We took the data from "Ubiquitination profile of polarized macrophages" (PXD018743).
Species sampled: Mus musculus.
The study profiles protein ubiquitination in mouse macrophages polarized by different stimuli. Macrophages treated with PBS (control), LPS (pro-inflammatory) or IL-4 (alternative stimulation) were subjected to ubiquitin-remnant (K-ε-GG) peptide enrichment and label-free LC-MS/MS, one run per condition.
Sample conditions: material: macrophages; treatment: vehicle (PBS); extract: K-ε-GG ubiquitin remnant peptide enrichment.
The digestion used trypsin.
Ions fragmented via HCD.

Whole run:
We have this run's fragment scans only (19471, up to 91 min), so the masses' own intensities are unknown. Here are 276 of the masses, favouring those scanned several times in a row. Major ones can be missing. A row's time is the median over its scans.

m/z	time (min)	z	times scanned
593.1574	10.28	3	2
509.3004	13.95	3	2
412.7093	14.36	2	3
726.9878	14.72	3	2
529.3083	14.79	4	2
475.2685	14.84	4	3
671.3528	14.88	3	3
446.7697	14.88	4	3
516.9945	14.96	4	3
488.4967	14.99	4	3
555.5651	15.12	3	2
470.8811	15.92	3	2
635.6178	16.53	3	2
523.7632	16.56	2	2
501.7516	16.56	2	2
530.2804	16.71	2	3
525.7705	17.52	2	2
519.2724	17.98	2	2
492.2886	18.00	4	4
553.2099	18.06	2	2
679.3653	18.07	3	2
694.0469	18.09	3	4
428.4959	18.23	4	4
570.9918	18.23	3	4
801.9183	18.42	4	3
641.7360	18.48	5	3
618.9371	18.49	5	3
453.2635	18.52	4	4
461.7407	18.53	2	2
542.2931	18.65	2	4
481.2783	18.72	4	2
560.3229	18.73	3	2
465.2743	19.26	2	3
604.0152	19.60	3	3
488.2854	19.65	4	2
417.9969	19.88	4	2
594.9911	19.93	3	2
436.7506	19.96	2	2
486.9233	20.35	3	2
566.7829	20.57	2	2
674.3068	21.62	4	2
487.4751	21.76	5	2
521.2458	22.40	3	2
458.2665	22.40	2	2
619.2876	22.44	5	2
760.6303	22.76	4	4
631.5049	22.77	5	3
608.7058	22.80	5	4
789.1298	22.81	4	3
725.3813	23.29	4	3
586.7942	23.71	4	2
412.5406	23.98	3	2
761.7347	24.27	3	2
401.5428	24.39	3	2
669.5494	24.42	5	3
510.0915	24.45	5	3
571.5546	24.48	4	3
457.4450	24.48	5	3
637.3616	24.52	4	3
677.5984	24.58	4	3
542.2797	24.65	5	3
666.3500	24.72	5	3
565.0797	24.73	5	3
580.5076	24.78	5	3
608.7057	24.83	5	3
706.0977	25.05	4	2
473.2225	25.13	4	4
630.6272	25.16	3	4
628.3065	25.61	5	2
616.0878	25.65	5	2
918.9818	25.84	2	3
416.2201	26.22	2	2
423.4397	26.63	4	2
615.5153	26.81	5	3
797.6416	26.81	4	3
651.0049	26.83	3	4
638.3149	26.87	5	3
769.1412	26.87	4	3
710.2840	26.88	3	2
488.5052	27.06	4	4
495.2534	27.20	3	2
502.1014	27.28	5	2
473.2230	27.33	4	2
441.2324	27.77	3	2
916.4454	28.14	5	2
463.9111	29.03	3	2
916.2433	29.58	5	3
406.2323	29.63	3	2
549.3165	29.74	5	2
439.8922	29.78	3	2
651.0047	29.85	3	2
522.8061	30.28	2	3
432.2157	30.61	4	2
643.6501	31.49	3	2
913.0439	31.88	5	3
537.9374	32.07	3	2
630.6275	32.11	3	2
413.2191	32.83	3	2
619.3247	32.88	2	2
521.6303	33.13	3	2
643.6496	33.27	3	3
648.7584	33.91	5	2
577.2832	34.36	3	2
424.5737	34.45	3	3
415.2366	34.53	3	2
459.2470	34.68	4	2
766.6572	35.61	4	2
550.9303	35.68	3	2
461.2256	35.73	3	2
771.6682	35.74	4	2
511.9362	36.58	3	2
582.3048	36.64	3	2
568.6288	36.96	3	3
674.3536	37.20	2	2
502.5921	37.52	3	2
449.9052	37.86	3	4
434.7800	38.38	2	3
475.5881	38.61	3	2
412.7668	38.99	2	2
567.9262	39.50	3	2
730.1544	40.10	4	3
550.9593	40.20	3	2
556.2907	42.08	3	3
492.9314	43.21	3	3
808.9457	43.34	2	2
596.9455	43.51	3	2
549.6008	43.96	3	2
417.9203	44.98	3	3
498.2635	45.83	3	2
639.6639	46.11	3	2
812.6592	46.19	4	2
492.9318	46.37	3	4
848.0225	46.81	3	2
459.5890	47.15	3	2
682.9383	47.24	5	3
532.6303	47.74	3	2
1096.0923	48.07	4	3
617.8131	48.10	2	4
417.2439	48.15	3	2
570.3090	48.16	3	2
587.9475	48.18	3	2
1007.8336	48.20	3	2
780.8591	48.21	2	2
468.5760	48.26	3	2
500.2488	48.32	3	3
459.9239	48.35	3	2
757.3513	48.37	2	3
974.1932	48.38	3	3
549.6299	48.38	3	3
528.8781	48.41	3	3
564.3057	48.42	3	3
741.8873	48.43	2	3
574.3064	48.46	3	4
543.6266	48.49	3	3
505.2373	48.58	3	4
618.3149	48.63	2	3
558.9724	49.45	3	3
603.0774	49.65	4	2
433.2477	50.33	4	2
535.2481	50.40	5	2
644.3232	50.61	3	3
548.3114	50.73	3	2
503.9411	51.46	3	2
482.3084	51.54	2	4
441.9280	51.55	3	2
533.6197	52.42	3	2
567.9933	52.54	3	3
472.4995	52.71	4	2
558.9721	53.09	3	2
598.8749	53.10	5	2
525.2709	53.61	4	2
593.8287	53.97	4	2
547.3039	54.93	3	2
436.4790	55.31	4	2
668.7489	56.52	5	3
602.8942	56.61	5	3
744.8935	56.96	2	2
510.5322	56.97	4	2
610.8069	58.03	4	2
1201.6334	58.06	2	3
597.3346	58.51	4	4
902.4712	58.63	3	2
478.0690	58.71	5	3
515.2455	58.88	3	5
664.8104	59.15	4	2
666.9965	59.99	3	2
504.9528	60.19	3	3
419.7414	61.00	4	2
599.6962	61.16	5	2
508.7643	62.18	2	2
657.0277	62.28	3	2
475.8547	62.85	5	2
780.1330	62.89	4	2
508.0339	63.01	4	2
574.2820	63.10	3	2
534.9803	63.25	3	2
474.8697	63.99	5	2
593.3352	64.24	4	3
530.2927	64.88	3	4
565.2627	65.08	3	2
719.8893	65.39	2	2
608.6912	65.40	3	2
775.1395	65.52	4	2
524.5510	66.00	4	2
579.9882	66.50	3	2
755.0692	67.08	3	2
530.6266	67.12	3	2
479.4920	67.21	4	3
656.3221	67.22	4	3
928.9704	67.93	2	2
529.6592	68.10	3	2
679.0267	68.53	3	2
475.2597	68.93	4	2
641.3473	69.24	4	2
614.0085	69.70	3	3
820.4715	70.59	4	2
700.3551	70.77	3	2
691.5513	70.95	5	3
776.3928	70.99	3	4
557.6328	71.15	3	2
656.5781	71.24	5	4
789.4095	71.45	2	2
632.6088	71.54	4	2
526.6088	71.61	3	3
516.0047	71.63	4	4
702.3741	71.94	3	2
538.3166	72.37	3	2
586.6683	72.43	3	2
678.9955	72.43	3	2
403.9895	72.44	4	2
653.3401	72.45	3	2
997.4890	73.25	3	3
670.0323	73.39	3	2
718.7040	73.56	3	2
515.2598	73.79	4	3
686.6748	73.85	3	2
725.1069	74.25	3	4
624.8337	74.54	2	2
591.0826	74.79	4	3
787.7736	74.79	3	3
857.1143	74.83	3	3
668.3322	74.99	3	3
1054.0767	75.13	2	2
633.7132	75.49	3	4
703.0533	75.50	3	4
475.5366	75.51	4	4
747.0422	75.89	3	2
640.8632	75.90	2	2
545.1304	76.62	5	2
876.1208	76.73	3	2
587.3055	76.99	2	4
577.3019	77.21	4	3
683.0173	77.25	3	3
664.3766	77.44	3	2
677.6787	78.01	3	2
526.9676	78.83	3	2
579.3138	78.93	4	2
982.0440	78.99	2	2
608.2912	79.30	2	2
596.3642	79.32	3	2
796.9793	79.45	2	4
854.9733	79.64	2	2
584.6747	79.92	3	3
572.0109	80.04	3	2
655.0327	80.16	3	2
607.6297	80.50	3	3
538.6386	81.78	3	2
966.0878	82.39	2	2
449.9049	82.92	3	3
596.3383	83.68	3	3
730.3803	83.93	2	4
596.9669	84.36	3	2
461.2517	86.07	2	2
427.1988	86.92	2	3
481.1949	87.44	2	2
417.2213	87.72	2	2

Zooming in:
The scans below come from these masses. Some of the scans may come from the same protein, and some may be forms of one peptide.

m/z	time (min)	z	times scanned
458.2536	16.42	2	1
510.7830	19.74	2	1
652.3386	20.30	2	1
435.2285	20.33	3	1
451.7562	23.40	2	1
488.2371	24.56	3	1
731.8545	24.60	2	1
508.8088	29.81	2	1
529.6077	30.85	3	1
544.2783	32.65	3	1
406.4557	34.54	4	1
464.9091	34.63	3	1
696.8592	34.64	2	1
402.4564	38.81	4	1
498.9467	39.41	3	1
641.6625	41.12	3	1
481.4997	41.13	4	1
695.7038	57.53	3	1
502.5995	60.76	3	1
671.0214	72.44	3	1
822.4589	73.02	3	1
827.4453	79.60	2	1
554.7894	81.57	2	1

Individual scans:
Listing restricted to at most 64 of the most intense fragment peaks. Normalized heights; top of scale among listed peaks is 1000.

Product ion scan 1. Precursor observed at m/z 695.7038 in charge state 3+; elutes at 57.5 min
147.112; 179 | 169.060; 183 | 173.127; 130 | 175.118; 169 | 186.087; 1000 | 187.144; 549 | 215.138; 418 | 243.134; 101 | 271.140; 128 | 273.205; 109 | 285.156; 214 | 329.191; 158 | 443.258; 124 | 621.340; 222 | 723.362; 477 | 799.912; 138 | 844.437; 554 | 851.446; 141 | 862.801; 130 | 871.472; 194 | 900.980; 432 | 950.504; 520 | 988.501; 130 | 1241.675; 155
Fragment matches: 147.112: y1, 851.446: y7, 988.501: y8, 723.362: y12++, 844.437: y13++, 900.980: y14++, 950.504: y15++, 186.087: b2, 285.156: b3, 169.060: b2-NH3, 215.138: int EL-CO, 243.134: int EL, 443.258: int LK(+114.04)S
Peptide matches:
#1 GQVLK(+114.04)SQELHELYEGLK (0.90)

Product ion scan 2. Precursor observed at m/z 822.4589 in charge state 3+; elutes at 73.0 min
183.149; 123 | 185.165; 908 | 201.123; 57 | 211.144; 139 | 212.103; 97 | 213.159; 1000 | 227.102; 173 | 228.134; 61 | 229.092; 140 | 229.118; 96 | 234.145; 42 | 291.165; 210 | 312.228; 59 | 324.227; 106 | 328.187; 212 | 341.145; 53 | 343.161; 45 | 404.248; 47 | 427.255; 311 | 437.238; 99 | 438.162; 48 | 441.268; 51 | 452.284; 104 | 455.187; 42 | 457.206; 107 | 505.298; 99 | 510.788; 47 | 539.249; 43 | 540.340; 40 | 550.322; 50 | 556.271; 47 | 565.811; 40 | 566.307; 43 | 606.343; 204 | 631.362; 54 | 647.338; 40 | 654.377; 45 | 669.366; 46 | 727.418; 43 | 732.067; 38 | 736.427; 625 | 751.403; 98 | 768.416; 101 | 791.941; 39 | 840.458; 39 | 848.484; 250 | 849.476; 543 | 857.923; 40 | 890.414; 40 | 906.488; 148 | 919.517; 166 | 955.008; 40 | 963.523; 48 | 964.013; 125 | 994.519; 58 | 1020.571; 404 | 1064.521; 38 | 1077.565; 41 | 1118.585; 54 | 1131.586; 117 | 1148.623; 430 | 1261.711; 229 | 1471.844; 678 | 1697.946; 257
Fragment matches: 234.145: y2, 291.165: y3, 404.248: y4, 505.298: y5, 606.343: y6, 848.484: y7, 919.517: y8, 1020.571: y9, 510.788: y9++, 1148.623: y10, 1261.711: y11, 631.362: y11++, 1471.844: y13, 736.427: y13++, 1697.946: y15, 849.476: y15++, 906.488: y16++, 963.523: y17++, 1077.565: y19++, 213.159: b2, 312.228: b3, 427.255: b4, 540.340: b5, 654.377: b6, 768.416: b7, 994.519: b9, 1131.586: y10-NH3, 565.811: y10-H2O++, 566.307: y10-NH3++, 727.418: y13-H2O++, 791.941: y14-H2O++, 840.458: y15-H2O++, 955.008: y17-NH3++, 1118.585: y20-NH3++, 751.403: b7-NH3, 185.165: a2, 183.149: int PL-CO, 201.123: int DI-CO, 211.144: int PL, 212.103: int NP, 227.102: int PE, 228.134: int IN, 229.092: int NN, 229.118: int DI, 324.227: int PLI, 328.187: int LVD, 341.145: int NPE, 343.161: int DIN, 437.238: int PEPL, 441.268: int LVDI, 452.284: int PLIQ, 455.187: int NNPE, 457.206: int DINN, 550.322: int PEPLI
Peptide matches:
#1 VLVDINNPEPLIQTAK(+114.04)TTLGSK (0.99)

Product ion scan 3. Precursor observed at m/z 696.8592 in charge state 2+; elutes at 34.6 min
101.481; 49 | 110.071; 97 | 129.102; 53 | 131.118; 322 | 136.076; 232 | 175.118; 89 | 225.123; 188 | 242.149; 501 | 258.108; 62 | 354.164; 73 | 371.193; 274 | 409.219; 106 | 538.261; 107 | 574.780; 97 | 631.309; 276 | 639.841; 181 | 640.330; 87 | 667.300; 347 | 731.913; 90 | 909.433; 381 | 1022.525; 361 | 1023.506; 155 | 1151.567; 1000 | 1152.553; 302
Fragment matches: 175.118: y1, 409.219: y3, 538.261: y4, 667.300: y5, 909.433: y6, 1022.525: y7, 1151.567: y8, 242.149: b2, 371.193: b3, 631.309: y9-H2O++, 225.123: b2-NH3, 354.164: b3-NH3, 258.108: int QE, 136.076: immonium Y
Peptide matches:
#1 IQELK(+114.04)EEYAR (0.99)

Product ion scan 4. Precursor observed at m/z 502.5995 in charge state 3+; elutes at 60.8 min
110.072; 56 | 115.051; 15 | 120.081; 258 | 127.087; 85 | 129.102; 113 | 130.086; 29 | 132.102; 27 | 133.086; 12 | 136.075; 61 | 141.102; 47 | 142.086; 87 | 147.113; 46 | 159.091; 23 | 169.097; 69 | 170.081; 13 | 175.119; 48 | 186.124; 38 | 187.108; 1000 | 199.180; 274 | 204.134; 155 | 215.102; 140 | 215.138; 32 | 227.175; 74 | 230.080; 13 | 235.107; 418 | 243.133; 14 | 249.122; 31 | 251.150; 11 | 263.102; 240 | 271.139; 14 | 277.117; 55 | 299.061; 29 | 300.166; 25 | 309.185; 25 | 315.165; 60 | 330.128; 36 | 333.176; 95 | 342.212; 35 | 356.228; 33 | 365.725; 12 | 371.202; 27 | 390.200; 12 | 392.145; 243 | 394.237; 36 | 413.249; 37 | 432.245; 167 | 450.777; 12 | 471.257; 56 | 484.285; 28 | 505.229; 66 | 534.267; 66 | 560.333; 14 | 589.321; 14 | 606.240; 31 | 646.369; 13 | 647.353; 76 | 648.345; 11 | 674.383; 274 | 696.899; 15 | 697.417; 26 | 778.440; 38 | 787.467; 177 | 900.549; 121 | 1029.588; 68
Fragment matches: 147.113: y1, 204.134: y2, 333.176: y3, 432.245: y4, 674.383: y5, 787.467: y6, 394.237: y6++, 900.549: y7, 450.777: y7++, 1029.588: y8, 215.102: b2, 330.128: b3, 606.240: b5, 129.102: y1-H2O, 130.086: y1-NH3, 186.124: y2-H2O, 315.165: y3-H2O, 187.108: a2, 199.180: int LI-CO, 215.138: int EL-CO, 227.175: int LI, 235.107: int DF-CO, 243.133: int EL, 249.122: int FE-CO, 263.102: int DF, 277.117: int FE, 342.212: int K(+114.04)V, 356.228: int IK(+114.04), 390.200: int FEL, 392.145: int DFE, 471.257: int K(+114.04)VE, 505.229: int DFEL, 120.081: immonium F
Peptide matches:
#1 DVDFELIK(+114.04)VEGK (0.99)

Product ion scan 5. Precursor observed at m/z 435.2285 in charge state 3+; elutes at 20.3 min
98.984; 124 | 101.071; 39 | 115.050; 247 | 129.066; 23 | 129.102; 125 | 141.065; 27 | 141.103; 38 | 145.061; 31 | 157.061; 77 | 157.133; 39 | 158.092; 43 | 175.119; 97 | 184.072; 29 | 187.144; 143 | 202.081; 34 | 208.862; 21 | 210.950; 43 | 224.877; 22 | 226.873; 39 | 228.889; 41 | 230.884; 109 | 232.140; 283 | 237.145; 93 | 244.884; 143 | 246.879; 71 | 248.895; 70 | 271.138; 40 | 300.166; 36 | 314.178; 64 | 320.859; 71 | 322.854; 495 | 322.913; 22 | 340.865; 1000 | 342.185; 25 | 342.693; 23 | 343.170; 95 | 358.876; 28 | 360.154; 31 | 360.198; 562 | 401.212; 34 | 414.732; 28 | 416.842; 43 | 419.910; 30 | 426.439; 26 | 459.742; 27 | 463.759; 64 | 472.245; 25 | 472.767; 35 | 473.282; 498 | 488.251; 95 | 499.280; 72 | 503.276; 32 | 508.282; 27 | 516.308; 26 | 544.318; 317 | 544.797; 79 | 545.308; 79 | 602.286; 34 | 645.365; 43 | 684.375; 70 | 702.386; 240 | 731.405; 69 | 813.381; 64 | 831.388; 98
Fragment matches: 175.119: y1, 232.140: y2, 360.198: y3, 473.282: y4, 237.145: y4++, 544.318: y5, 645.365: y6, 702.386: y7, 472.767: y8++, 508.282: y9++, 115.050: b2, 202.081: b3, 360.154: b5, 602.286: b6, 831.388: b9, 158.092: y1-NH3, 342.185: y3-H2O, 343.170: y3-NH3, 314.178: y6-H2O++, 684.375: y7-H2O, 342.693: y7-H2O++, 463.759: y8-H2O++, 499.280: y9-H2O++, 184.072: b3-H2O, 813.381: b9-H2O, 145.061: int GS, 300.166: int K(+114.04)G, 401.212: int SAK(+114.04), 101.071: immonium Q
Peptide matches:
#1 GGSSAK(+114.04)GTALQGR (0.99)

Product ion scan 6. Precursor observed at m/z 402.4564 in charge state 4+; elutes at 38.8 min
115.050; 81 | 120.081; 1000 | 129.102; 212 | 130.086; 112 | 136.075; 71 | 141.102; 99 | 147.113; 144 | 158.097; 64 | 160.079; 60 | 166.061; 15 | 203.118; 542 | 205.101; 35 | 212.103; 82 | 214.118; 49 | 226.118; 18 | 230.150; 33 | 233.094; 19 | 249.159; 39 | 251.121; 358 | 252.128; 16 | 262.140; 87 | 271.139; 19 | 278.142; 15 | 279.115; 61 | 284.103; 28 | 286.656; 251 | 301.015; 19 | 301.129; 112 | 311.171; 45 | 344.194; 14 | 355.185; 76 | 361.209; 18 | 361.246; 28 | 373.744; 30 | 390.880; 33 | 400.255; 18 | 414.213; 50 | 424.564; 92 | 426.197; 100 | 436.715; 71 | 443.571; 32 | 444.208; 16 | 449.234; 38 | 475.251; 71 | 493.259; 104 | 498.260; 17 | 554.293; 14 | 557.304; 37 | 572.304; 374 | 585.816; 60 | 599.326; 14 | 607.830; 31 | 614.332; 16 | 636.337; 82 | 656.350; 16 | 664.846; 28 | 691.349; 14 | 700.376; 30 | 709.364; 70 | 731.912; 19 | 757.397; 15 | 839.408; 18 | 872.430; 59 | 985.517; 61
Fragment matches: 147.113: y1, 262.140: y2, 361.209: y3, 475.251: y4, 572.304: y5, 286.656: y5++, 709.364: y6, 355.185: y6++, 872.430: y7, 436.715: y7++, 985.517: y8, 493.259: y8++, 614.332: y9++, 664.846: y10++, 443.571: y10+++, 279.115: b2, 449.234: b10+++, 129.102: y1-H2O, 130.086: y1-NH3, 554.293: y5-H2O, 278.142: y5-NH3++, 691.349: y6-H2O, 656.350: y10-NH3++, 251.121: a2, 205.101: int MT-CO, 212.103: int PN, 214.118: int NV, 233.094: int MT, 301.129: int YH, 311.171: int PNV, 344.194: int TK(+114.04), 414.213: int IYH, 426.197: int PNVD, 120.081: immonium F, 136.075: immonium Y
Peptide matches:
#1 FMTK(+114.04)IYHPNVDK (0.99)

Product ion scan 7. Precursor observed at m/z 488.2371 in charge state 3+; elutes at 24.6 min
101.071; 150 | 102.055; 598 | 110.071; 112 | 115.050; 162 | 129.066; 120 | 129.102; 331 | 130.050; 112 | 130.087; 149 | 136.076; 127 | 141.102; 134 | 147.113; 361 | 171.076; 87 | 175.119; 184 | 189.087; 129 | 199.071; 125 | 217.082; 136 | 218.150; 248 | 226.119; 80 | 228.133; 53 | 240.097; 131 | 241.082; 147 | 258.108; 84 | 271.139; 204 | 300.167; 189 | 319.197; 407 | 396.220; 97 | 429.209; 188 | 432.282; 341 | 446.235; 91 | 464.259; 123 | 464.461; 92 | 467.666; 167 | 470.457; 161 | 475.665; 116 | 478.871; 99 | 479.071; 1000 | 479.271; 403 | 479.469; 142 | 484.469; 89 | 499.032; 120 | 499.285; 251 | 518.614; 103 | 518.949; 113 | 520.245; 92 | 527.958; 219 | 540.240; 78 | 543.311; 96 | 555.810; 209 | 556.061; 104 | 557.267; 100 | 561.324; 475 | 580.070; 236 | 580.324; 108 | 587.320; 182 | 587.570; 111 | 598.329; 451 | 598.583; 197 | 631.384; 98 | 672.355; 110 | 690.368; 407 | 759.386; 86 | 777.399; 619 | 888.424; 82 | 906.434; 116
Fragment matches: 147.113: y1, 218.150: y2, 319.197: y3, 432.282: y4, 561.324: y5, 690.368: y6, 777.399: y7, 906.434: y8, 300.167: b2, 429.209: b3, 557.267: b4, 129.102: y1-H2O, 130.087: y1-NH3, 543.311: y5-H2O, 672.355: y6-H2O, 759.386: y7-H2O, 888.424: y8-H2O, 540.240: b4-NH3, 101.071: immonium Q, 102.055: immonium E
Peptide matches:
#1 GK(+114.04)EQESEELTAK (0.99)

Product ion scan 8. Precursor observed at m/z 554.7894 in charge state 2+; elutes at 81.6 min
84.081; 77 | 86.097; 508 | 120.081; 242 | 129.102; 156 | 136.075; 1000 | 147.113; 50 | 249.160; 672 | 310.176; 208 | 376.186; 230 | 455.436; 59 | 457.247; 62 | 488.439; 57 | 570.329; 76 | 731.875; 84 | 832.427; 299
Fragment matches: 147.113: y1, 310.176: y2, 457.247: y3, 570.329: y4, 832.427: y6, 129.102: y1-H2O, 249.160: a2, 376.186: int IFD, 84.081: immonium K-NH3, 86.097: immonium L/I, 120.081: immonium F, 136.075: immonium Y
Peptide matches:
#1 YIFDLFYK (0.95)

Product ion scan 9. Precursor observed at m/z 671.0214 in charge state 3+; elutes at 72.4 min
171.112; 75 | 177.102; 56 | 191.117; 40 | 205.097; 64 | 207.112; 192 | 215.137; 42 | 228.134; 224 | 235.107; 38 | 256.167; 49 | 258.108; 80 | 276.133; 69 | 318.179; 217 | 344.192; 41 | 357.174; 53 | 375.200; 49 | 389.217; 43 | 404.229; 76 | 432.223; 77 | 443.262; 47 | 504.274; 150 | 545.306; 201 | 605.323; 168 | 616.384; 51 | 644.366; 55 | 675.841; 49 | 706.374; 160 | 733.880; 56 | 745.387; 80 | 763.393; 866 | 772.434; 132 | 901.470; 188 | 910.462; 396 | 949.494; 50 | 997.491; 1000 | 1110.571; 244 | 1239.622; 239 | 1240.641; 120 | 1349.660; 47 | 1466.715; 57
Fragment matches: 504.274: y3, 605.323: y4, 706.374: y5, 763.393: y6, 910.462: y7, 997.491: y8, 1110.571: y9, 1239.622: y10, 733.880: y12++, 949.494: y17++, 171.112: b2, 318.179: b3, 389.217: b4, 545.306: b6, 644.366: b7, 772.434: b8, 901.470: b9, 745.387: y6-H2O, 1349.660: y11-H2O, 675.841: y11-NH3++, 616.384: a7, 177.102: int GF-CO, 205.097: int GF, 207.112: int SF-CO, 228.134: int VQ, 235.107: int SF, 256.167: int GVV, 258.108: int QE, 276.133: int GFA, 344.192: int TK(+114.04), 357.174: int VQE, 375.200: int FAGV
Peptide matches:
#1 LGFAGVVQEISFGTTK(+114.04)DK (0.99)

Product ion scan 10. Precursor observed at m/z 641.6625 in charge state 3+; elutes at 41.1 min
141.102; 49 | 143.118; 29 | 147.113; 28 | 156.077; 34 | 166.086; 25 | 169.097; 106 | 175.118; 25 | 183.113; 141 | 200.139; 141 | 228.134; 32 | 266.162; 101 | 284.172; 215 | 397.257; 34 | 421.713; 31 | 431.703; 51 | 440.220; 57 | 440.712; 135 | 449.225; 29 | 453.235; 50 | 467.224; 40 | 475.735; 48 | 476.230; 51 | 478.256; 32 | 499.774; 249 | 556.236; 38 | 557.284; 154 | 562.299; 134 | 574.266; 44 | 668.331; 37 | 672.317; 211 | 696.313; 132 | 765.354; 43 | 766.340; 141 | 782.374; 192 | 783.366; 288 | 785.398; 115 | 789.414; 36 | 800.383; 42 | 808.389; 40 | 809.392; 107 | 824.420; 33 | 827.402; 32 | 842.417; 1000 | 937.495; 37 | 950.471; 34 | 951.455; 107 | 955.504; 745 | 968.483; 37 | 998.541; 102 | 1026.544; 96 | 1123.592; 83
Fragment matches: 147.113: y1, 284.172: y2, 397.257: y3, 557.284: y4, 672.317: y5, 785.398: y6, 842.417: y7, 421.713: y7++, 955.504: y8, 478.256: y8++, 1026.544: y9, 1123.592: y10, 562.299: y10++, 228.134: b2, 800.383: b6, 449.225: b7++, 968.483: b8, 266.162: y2-H2O, 937.495: y8-H2O, 668.331: b5-H2O, 782.374: b6-H2O, 783.366: b6-NH3, 440.220: b7-H2O++, 440.712: b7-NH3++, 950.471: b8-H2O, 951.455: b8-NH3, 475.735: b8-H2O++, 476.230: b8-NH3++, 200.139: a2, 141.102: int PA-CO, 169.097: int PA
Peptide matches:
#1 QVK(+114.04)ESNPALGIDC(+57.02)LHK (0.99)

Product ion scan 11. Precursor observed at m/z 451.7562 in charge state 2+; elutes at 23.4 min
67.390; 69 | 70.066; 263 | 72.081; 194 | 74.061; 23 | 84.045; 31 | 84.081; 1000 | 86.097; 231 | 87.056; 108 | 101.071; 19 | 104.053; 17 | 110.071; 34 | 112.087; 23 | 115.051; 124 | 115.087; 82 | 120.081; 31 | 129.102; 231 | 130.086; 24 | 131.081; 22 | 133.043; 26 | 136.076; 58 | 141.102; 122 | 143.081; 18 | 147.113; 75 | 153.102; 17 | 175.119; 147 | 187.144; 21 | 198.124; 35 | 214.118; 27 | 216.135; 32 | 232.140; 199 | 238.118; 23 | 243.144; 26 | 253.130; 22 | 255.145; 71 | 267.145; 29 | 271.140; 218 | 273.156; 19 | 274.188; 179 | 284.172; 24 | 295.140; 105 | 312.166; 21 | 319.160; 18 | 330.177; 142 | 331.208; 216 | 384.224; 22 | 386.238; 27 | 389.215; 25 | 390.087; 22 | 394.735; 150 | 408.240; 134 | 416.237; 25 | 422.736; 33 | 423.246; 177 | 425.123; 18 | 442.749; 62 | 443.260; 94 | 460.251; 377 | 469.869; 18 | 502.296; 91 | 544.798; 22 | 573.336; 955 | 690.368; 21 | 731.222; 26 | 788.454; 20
Fragment matches: 175.119: y1, 232.140: y2, 331.208: y3, 460.251: y4, 573.336: y5, 408.240: y6++, 330.177: b2, 443.260: b3, 312.166: b2-H2O, 442.749: prec-H2O++, 72.081: immonium V, 84.045: immonium E-H2O, 86.097: immonium L/I, 112.087: immonium R-NH3
Peptide matches:
#1 SK(+114.04)LEVGR (0.99)

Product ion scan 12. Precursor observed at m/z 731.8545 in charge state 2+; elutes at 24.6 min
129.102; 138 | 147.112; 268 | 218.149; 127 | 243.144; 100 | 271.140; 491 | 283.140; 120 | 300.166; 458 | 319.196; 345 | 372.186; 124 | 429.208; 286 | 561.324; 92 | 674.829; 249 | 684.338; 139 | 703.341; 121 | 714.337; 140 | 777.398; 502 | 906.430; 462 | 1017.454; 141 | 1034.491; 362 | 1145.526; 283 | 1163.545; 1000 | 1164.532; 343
The same neutral mass as scan 7, at another charge and at about the same time. Recurring here: that scan's b2, b3, y1, y2, y3, y5, y7 and y8.
Fragment matches: 147.112: y1, 218.149: y2, 319.196: y3, 561.324: y5, 777.398: y7, 906.430: y8, 1034.491: y9, 1163.545: y10, 703.341: y11++, 300.166: b2, 429.208: b3, 129.102: y1-H2O, 1145.526: y10-H2O, 283.140: b2-NH3, 372.186: int K(+114.04)E
Peptide matches:
#1 GK(+114.04)EQESEELTAK (0.99)

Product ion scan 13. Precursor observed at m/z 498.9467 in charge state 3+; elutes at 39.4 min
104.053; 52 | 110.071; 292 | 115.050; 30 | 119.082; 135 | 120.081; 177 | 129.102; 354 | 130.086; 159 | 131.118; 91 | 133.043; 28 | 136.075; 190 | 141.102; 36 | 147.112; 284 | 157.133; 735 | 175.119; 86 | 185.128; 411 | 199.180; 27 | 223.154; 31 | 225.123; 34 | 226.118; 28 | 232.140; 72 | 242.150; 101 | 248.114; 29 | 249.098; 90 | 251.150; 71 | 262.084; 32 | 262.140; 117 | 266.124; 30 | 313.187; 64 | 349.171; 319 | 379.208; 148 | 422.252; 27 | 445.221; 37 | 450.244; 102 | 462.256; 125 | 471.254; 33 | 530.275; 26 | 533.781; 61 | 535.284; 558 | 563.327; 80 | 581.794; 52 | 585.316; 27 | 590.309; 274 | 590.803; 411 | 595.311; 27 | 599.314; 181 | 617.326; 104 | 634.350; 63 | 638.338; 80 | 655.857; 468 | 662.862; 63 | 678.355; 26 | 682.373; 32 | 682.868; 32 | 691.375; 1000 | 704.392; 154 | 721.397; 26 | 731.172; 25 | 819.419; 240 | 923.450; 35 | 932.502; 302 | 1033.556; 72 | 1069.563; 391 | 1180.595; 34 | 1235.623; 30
Fragment matches: 147.112: y1, 262.140: y2, 349.171: y3, 462.256: y4, 704.392: y5, 819.419: y6, 932.502: y7, 1069.563: y8, 535.284: y8++, 599.314: y9++, 655.857: y10++, 691.375: y11++, 185.128: b2, 563.327: b5, 129.102: y1-H2O, 130.086: y1-NH3, 1180.595: y9-NH3, 590.309: y9-H2O++, 590.803: y9-NH3++, 682.373: y11-H2O++, 682.868: y11-NH3++, 157.133: a2, 223.154: int HL-CO, 242.150: int IQ, 251.150: int HL, 266.124: int QH, 313.187: int AIQ, 379.208: int IQH, 450.244: int AIQH, 471.254: int LDK(+114.04), 110.071: immonium H
Peptide matches:
#1 IAIQHLDK(+114.04)ISDK (0.99)

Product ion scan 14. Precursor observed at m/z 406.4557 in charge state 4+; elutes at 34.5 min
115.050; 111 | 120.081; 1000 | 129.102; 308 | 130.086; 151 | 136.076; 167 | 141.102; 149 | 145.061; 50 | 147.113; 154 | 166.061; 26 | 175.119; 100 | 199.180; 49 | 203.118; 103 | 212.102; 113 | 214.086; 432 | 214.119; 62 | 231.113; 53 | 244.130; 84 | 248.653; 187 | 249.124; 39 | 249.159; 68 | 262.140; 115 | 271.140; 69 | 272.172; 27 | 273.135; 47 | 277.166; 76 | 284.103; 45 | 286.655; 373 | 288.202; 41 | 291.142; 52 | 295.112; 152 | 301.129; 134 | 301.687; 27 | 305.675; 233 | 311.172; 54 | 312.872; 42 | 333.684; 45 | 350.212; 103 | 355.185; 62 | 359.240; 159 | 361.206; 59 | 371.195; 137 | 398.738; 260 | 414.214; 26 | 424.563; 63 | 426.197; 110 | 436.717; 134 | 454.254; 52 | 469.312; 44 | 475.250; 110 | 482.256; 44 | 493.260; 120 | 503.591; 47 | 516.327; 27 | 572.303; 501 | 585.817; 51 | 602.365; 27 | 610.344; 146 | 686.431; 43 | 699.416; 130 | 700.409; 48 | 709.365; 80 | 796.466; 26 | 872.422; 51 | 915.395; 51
Relative to scan 6, the neutral mass is about 16.00 Da heavier. Shared peaks include scan 6's y4, y5, y5++, y6, y6++, y7, y7++ and y8++. Moved by the same mass: that scan's b2 to 295.112.
Fragment matches: 147.113: y1, 262.140: y2, 361.206: y3, 475.250: y4, 572.303: y5, 286.655: y5++, 709.365: y6, 355.185: y6++, 872.422: y7, 436.717: y7++, 493.260: y8++, 295.112: b2, 129.102: y1-H2O, 130.086: y1-NH3, 244.130: y2-H2O, 231.113: b2-CH4SO, 212.102: int PN, 214.119: int NV, 273.135: int YH-CO, 301.129: int YH, 311.172: int PNV, 414.214: int IYH, 426.197: int PNVD, 120.081: immonium F, 136.076: immonium Y
Peptide matches:
#1 FM(+15.99)TK(+114.04)IYHPNVDK (0.99)

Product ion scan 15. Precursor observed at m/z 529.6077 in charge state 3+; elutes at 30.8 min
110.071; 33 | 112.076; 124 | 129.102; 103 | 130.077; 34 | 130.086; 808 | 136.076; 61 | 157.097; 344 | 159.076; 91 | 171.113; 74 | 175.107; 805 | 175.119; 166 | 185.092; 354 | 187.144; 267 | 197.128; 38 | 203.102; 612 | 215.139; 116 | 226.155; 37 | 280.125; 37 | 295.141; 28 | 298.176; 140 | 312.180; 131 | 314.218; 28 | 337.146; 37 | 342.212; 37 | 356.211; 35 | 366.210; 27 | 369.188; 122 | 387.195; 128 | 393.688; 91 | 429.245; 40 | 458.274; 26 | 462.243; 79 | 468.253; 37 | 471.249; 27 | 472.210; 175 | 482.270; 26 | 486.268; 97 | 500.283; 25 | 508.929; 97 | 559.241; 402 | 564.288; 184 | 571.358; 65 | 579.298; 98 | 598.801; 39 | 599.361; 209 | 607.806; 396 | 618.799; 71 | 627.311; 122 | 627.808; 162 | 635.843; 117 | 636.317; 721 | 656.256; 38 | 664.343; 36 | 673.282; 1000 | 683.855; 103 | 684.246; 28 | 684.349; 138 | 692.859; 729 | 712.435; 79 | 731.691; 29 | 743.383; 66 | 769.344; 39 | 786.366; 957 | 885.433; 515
Fragment matches: 175.119: y1, 312.180: y2, 472.210: y3, 559.241: y4, 280.125: y4++, 673.282: y5, 337.146: y5++, 786.366: y6, 393.688: y6++, 885.433: y7, 564.288: y8++, 607.806: y9++, 636.317: y10++, 692.859: y11++, 462.243: y11+++, 743.383: y12++, 203.102: b2, 656.256: y5-NH3, 769.344: y6-NH3, 598.801: y9-H2O++, 627.311: y10-H2O++, 627.808: y10-NH3++, 683.855: y11-H2O++, 684.349: y11-NH3++, 185.092: b2-H2O, 298.176: b3-H2O, 175.107: a2, 171.113: int LG, 187.144: int TL-CO, 197.128: int TL-H2O, 215.139: int TL, 314.218: int K(+114.04)V-CO, 342.212: int K(+114.04)V, 429.245: int SK(+114.04)V, 486.268: int GSK(+114.04)V, 500.283: int LGSK(+114.04), 110.071: immonium H
Peptide matches:
#1 TTLGSK(+114.04)VINSC(+57.02)HR (0.99)

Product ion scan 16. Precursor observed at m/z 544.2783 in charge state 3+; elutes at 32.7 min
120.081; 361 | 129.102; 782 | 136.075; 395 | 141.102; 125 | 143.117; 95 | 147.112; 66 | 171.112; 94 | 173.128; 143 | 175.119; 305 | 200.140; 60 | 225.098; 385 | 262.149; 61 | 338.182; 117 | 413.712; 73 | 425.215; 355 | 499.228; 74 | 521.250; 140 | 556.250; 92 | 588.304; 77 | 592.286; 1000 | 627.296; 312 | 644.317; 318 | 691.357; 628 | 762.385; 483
Fragment matches: 175.119: y1, 521.250: y4, 592.286: y5, 691.357: y6, 762.385: y7, 225.098: b2, 338.182: b3, 556.250: b5, 627.296: b6, 143.117: int AV-CO, 171.112: int AV
Peptide matches:
#1 SHIM(+15.99)AAK(+114.04)AVANTMR (0.99)

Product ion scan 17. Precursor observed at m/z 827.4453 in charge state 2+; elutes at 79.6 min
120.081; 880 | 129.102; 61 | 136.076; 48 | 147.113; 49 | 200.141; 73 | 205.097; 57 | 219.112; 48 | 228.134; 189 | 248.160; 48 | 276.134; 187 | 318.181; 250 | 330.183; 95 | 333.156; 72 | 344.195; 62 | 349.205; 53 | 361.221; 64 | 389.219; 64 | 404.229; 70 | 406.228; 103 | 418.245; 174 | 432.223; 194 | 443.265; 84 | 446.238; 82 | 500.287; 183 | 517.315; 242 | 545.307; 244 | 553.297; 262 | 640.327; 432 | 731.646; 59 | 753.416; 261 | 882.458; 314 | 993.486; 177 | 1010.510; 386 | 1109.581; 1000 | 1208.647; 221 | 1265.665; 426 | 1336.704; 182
Compared with scan 9, the neutral mass is about 357.17 Da lighter. Recurring here: scan 9's b3, b4 and b6. Shifted by that mass: scan 9's y3 to 147.113 (y1 here), y4 to 248.160 (y2 here), y5 to 349.205 (y3 here), y6 to 406.228 (y4 here), y7 to 553.297 (y5 here).
Fragment matches: 147.113: y1, 248.160: y2, 349.205: y3, 406.228: y4, 553.297: y5, 640.327: y6, 753.416: y7, 882.458: y8, 1010.510: y9, 1109.581: y10, 1208.647: y11, 1265.665: y12, 1336.704: y13, 318.181: b3, 389.219: b4, 446.238: b5, 545.307: b6, 129.102: y1-H2O, 993.486: y9-NH3, 361.221: a4, 418.245: a5, 517.315: a6, 200.141: int VQ-CO, 205.097: int GF, 219.112: int FA, 228.134: int VQ, 276.134: int GFA, 333.156: int GFAG, 120.081: immonium F
Peptide matches:
#1 LGFAGVVQEISFGTTK (0.99)

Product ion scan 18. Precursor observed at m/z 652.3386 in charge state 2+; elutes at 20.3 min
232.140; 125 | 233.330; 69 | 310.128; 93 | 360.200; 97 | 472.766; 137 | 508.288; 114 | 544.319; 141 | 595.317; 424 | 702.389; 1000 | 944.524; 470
Same neutral mass as scan 5, at another charge and at about the same time. Recurring here: that scan's y2, y3, y5, y7, y8++ and y9++.
Fragment matches: 232.140: y2, 360.200: y3, 544.319: y5, 702.389: y7, 944.524: y8, 472.766: y8++, 508.288: y9++, 595.317: y11++
Peptide matches:
#1 GGSSAK(+114.04)GTALQGR (0.99)

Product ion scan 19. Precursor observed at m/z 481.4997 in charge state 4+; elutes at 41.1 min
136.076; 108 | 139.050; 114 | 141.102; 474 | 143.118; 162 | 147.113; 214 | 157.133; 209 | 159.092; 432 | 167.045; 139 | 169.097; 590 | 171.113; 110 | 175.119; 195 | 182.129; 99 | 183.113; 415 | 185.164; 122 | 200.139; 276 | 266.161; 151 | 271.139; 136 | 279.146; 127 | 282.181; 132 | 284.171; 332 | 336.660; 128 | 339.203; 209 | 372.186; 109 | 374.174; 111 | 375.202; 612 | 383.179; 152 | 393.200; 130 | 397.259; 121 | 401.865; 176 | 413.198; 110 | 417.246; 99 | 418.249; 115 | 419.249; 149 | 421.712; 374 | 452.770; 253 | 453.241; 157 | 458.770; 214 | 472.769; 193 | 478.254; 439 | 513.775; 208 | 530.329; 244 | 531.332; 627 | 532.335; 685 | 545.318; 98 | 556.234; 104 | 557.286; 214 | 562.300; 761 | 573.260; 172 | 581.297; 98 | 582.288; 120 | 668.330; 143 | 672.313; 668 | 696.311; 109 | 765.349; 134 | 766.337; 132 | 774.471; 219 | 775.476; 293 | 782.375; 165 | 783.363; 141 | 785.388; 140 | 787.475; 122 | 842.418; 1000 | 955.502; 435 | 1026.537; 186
The same neutral mass as scan 10, in a different charge state and at about the same time. The peaks in common include that scan's y4, y5, y7, y7++, y8, y8++, y9 and y10++.
Fragment matches: 147.113: y1, 284.171: y2, 397.259: y3, 557.286: y4, 279.146: y4++, 672.313: y5, 336.660: y5++, 393.200: y6++, 842.418: y7, 421.712: y7++, 955.502: y8, 478.254: y8++, 1026.537: y9, 513.775: y9++, 562.300: y10++, 375.202: y10+++, 266.161: y2-H2O, 413.198: y7-NH3++, 453.241: b3-NH3, 582.288: b4-NH3, 668.330: b5-H2O, 782.375: b6-H2O, 783.363: b6-NH3, 200.139: a2, 141.102: int PA-CO, 143.118: int LG-CO, 169.097: int PA, 171.113: int LG, 282.181: int PAL, 339.203: int PALG, 372.186: int K(+114.04)E, 573.260: int K(+114.04)ESN
Peptide matches:
#1 QVK(+114.04)ESNPALGIDC(+57.02)LHK (0.99)

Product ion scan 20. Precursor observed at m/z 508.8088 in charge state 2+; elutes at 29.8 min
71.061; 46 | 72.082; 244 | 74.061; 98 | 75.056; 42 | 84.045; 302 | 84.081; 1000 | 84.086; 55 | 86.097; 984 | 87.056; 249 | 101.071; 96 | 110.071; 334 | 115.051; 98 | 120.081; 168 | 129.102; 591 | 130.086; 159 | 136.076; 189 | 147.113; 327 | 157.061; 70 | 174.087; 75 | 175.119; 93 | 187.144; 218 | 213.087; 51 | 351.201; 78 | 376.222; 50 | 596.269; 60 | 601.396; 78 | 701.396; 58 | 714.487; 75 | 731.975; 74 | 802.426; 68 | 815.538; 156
Fragment matches: 147.113: y1, 601.396: y4, 714.487: y5, 815.538: y6, 129.102: y1-H2O, 130.086: y1-NH3, 87.056: a1, 174.087: a2, 72.082: immonium V, 74.061: immonium T, 84.081: immonium K-NH3, 86.097: immonium L/I
Peptide matches:
#1 NSTIK(+114.04)VLK (0.90)

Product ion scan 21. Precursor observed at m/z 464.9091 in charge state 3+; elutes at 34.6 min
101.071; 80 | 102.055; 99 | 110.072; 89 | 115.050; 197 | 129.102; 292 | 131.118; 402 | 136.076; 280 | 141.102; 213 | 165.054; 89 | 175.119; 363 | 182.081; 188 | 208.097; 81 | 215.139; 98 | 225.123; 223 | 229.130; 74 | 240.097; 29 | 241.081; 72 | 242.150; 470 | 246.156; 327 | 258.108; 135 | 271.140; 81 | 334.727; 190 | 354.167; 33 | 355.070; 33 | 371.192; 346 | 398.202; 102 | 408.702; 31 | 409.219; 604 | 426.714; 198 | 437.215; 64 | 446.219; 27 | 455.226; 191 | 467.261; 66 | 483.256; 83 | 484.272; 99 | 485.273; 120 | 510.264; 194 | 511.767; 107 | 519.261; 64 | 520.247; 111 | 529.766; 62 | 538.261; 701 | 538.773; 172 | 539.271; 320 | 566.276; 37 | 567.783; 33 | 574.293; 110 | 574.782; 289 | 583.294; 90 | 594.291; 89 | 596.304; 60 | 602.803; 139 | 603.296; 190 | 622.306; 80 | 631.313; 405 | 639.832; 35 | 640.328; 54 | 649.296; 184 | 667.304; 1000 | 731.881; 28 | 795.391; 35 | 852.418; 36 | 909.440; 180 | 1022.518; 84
Same neutral mass as scan 3, at another charge and at about the same time. The peaks in common include scan 3's b2, b3, y1, y3, y4, y5, y6 and y7.
Fragment matches: 175.119: y1, 246.156: y2, 409.219: y3, 538.261: y4, 667.304: y5, 909.440: y6, 455.226: y6++, 1022.518: y7, 511.767: y7++, 242.150: b2, 371.192: b3, 484.272: b4, 229.130: y2-NH3, 520.247: y4-H2O, 649.296: y5-H2O, 446.219: y6-H2O++, 631.313: y9-H2O++, 225.123: b2-NH3, 354.167: b3-NH3, 240.097: int QE-H2O, 258.108: int QE, 467.261: int ELK(+114.04)-H2O, 485.273: int ELK(+114.04), 101.071: immonium Q, 102.055: immonium E, 136.076: immonium Y
Peptide matches:
#1 IQELK(+114.04)EEYAR (0.99)

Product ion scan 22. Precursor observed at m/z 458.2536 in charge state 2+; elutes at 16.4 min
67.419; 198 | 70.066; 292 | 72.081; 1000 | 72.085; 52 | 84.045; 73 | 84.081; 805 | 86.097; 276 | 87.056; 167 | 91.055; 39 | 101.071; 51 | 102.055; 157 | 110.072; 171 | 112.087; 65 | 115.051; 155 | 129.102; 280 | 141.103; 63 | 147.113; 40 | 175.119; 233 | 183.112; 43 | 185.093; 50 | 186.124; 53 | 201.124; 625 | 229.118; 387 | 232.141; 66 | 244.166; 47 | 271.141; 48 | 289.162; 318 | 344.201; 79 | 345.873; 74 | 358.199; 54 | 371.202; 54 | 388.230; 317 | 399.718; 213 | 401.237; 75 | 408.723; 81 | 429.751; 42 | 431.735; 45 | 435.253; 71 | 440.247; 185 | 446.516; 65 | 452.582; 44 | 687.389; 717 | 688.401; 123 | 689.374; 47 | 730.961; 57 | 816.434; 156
Fragment matches: 175.119: y1, 232.141: y2, 289.162: y3, 388.230: y4, 687.389: y6, 344.201: y6++, 816.434: y7, 408.723: y7++, 229.118: b2, 371.202: b7++, 399.718: y7-H2O++, 201.124: a2, 87.056: int GG-CO, 115.051: int GG, 72.081: immonium V, 84.045: immonium E-H2O, 102.055: immonium E, 112.087: immonium R-NH3
Peptide matches:
#1 VEGK(+114.04)VGGR (0.99)

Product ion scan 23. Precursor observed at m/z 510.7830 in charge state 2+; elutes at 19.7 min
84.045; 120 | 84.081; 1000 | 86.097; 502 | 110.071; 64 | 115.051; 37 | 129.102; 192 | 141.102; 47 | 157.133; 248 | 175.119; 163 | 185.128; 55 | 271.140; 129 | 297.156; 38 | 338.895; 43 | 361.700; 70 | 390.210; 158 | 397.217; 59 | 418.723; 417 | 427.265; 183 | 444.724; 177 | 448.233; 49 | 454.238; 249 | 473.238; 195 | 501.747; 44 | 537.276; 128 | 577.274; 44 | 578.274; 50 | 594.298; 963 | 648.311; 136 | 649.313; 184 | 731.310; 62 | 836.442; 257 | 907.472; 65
Fragment matches: 175.119: y1, 537.276: y5, 594.298: y6, 836.442: y7, 418.723: y7++, 907.472: y8, 454.238: y8++, 185.128: b2, 427.265: b3, 577.274: y6-NH3, 157.133: a2, 115.051: int GG, 86.097: immonium L/I
Peptide matches:
#1 IAK(+114.04)GGAYAR (0.99)

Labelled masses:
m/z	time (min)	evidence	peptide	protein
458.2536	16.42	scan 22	VEGK(+114.04)VGGR	Cct5
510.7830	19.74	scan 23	IAK(+114.04)GGAYAR	Oas3
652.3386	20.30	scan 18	GGSSAK(+114.04)GTALQGR	Oas3
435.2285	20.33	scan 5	GGSSAK(+114.04)GTALQGR	Oas3
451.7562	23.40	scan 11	SK(+114.04)LEVGR	Bud31
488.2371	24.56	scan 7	GK(+114.04)EQESEELTAK	Spc25
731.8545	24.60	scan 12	GK(+114.04)EQESEELTAK	Spc25
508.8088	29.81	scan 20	NSTIK(+114.04)VLK	Oas3
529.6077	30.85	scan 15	TTLGSK(+114.04)VINSC(+57.02)HR	Cct5
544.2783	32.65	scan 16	SHIM(+15.99)AAK(+114.04)AVANTMR	Cct5
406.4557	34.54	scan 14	FM(+15.99)TK(+114.04)IYHPNVDK	Ube2n
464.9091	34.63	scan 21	IQELK(+114.04)EEYAR	Spc25
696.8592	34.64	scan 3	IQELK(+114.04)EEYAR	Spc25
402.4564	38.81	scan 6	FMTK(+114.04)IYHPNVDK	Ube2n
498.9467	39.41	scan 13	IAIQHLDK(+114.04)ISDK	Cct5
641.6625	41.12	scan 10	QVK(+114.04)ESNPALGIDC(+57.02)LHK	Cct5
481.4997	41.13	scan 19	QVK(+114.04)ESNPALGIDC(+57.02)LHK	Cct5
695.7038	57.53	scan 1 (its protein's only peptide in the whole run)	GQVLK(+114.04)SQELHELYEGLK	Pdxk (rests on one peptide)
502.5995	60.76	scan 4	DVDFELIK(+114.04)VEGK	Cct5
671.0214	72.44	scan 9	LGFAGVVQEISFGTTK(+114.04)DK	Cct5
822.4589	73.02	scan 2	VLVDINNPEPLIQTAK(+114.04)TTLGSK	Cct5
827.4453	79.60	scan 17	LGFAGVVQEISFGTTK	Cct5
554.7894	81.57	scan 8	YIFDLFYK	Bud31

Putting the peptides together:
- Scans 2, 4, 9, 10, 13, 15, 16, 17, 19 and 22: 9 peptides of T-complex protein 1 subunit epsilon (Cct5, P80316). These scans cover residues 36-49, 143-183, 203-218, 353-370 and 481-496 of its 541 residues.
- Scans 3, 7, 12 and 21: 2 peptides of Kinetochore protein Spc25 (Spc25, Q3UA16). These scans cover residues 93-114 of its 226 residues.
- Scans 5, 18, 20 and 23: 3 peptides of 2'-5'-oligoadenylate synthase 3 (Oas3, Q8VI93). These scans cover residues 56-64, 842-849 and 853-865 of its 1138 residues.
- Scans 8 and 11: 2 peptides of Protein BUD31 homolog (Bud31, Q6PGH1). These scans cover residues 59-66 and 124-130 of its 144 residues.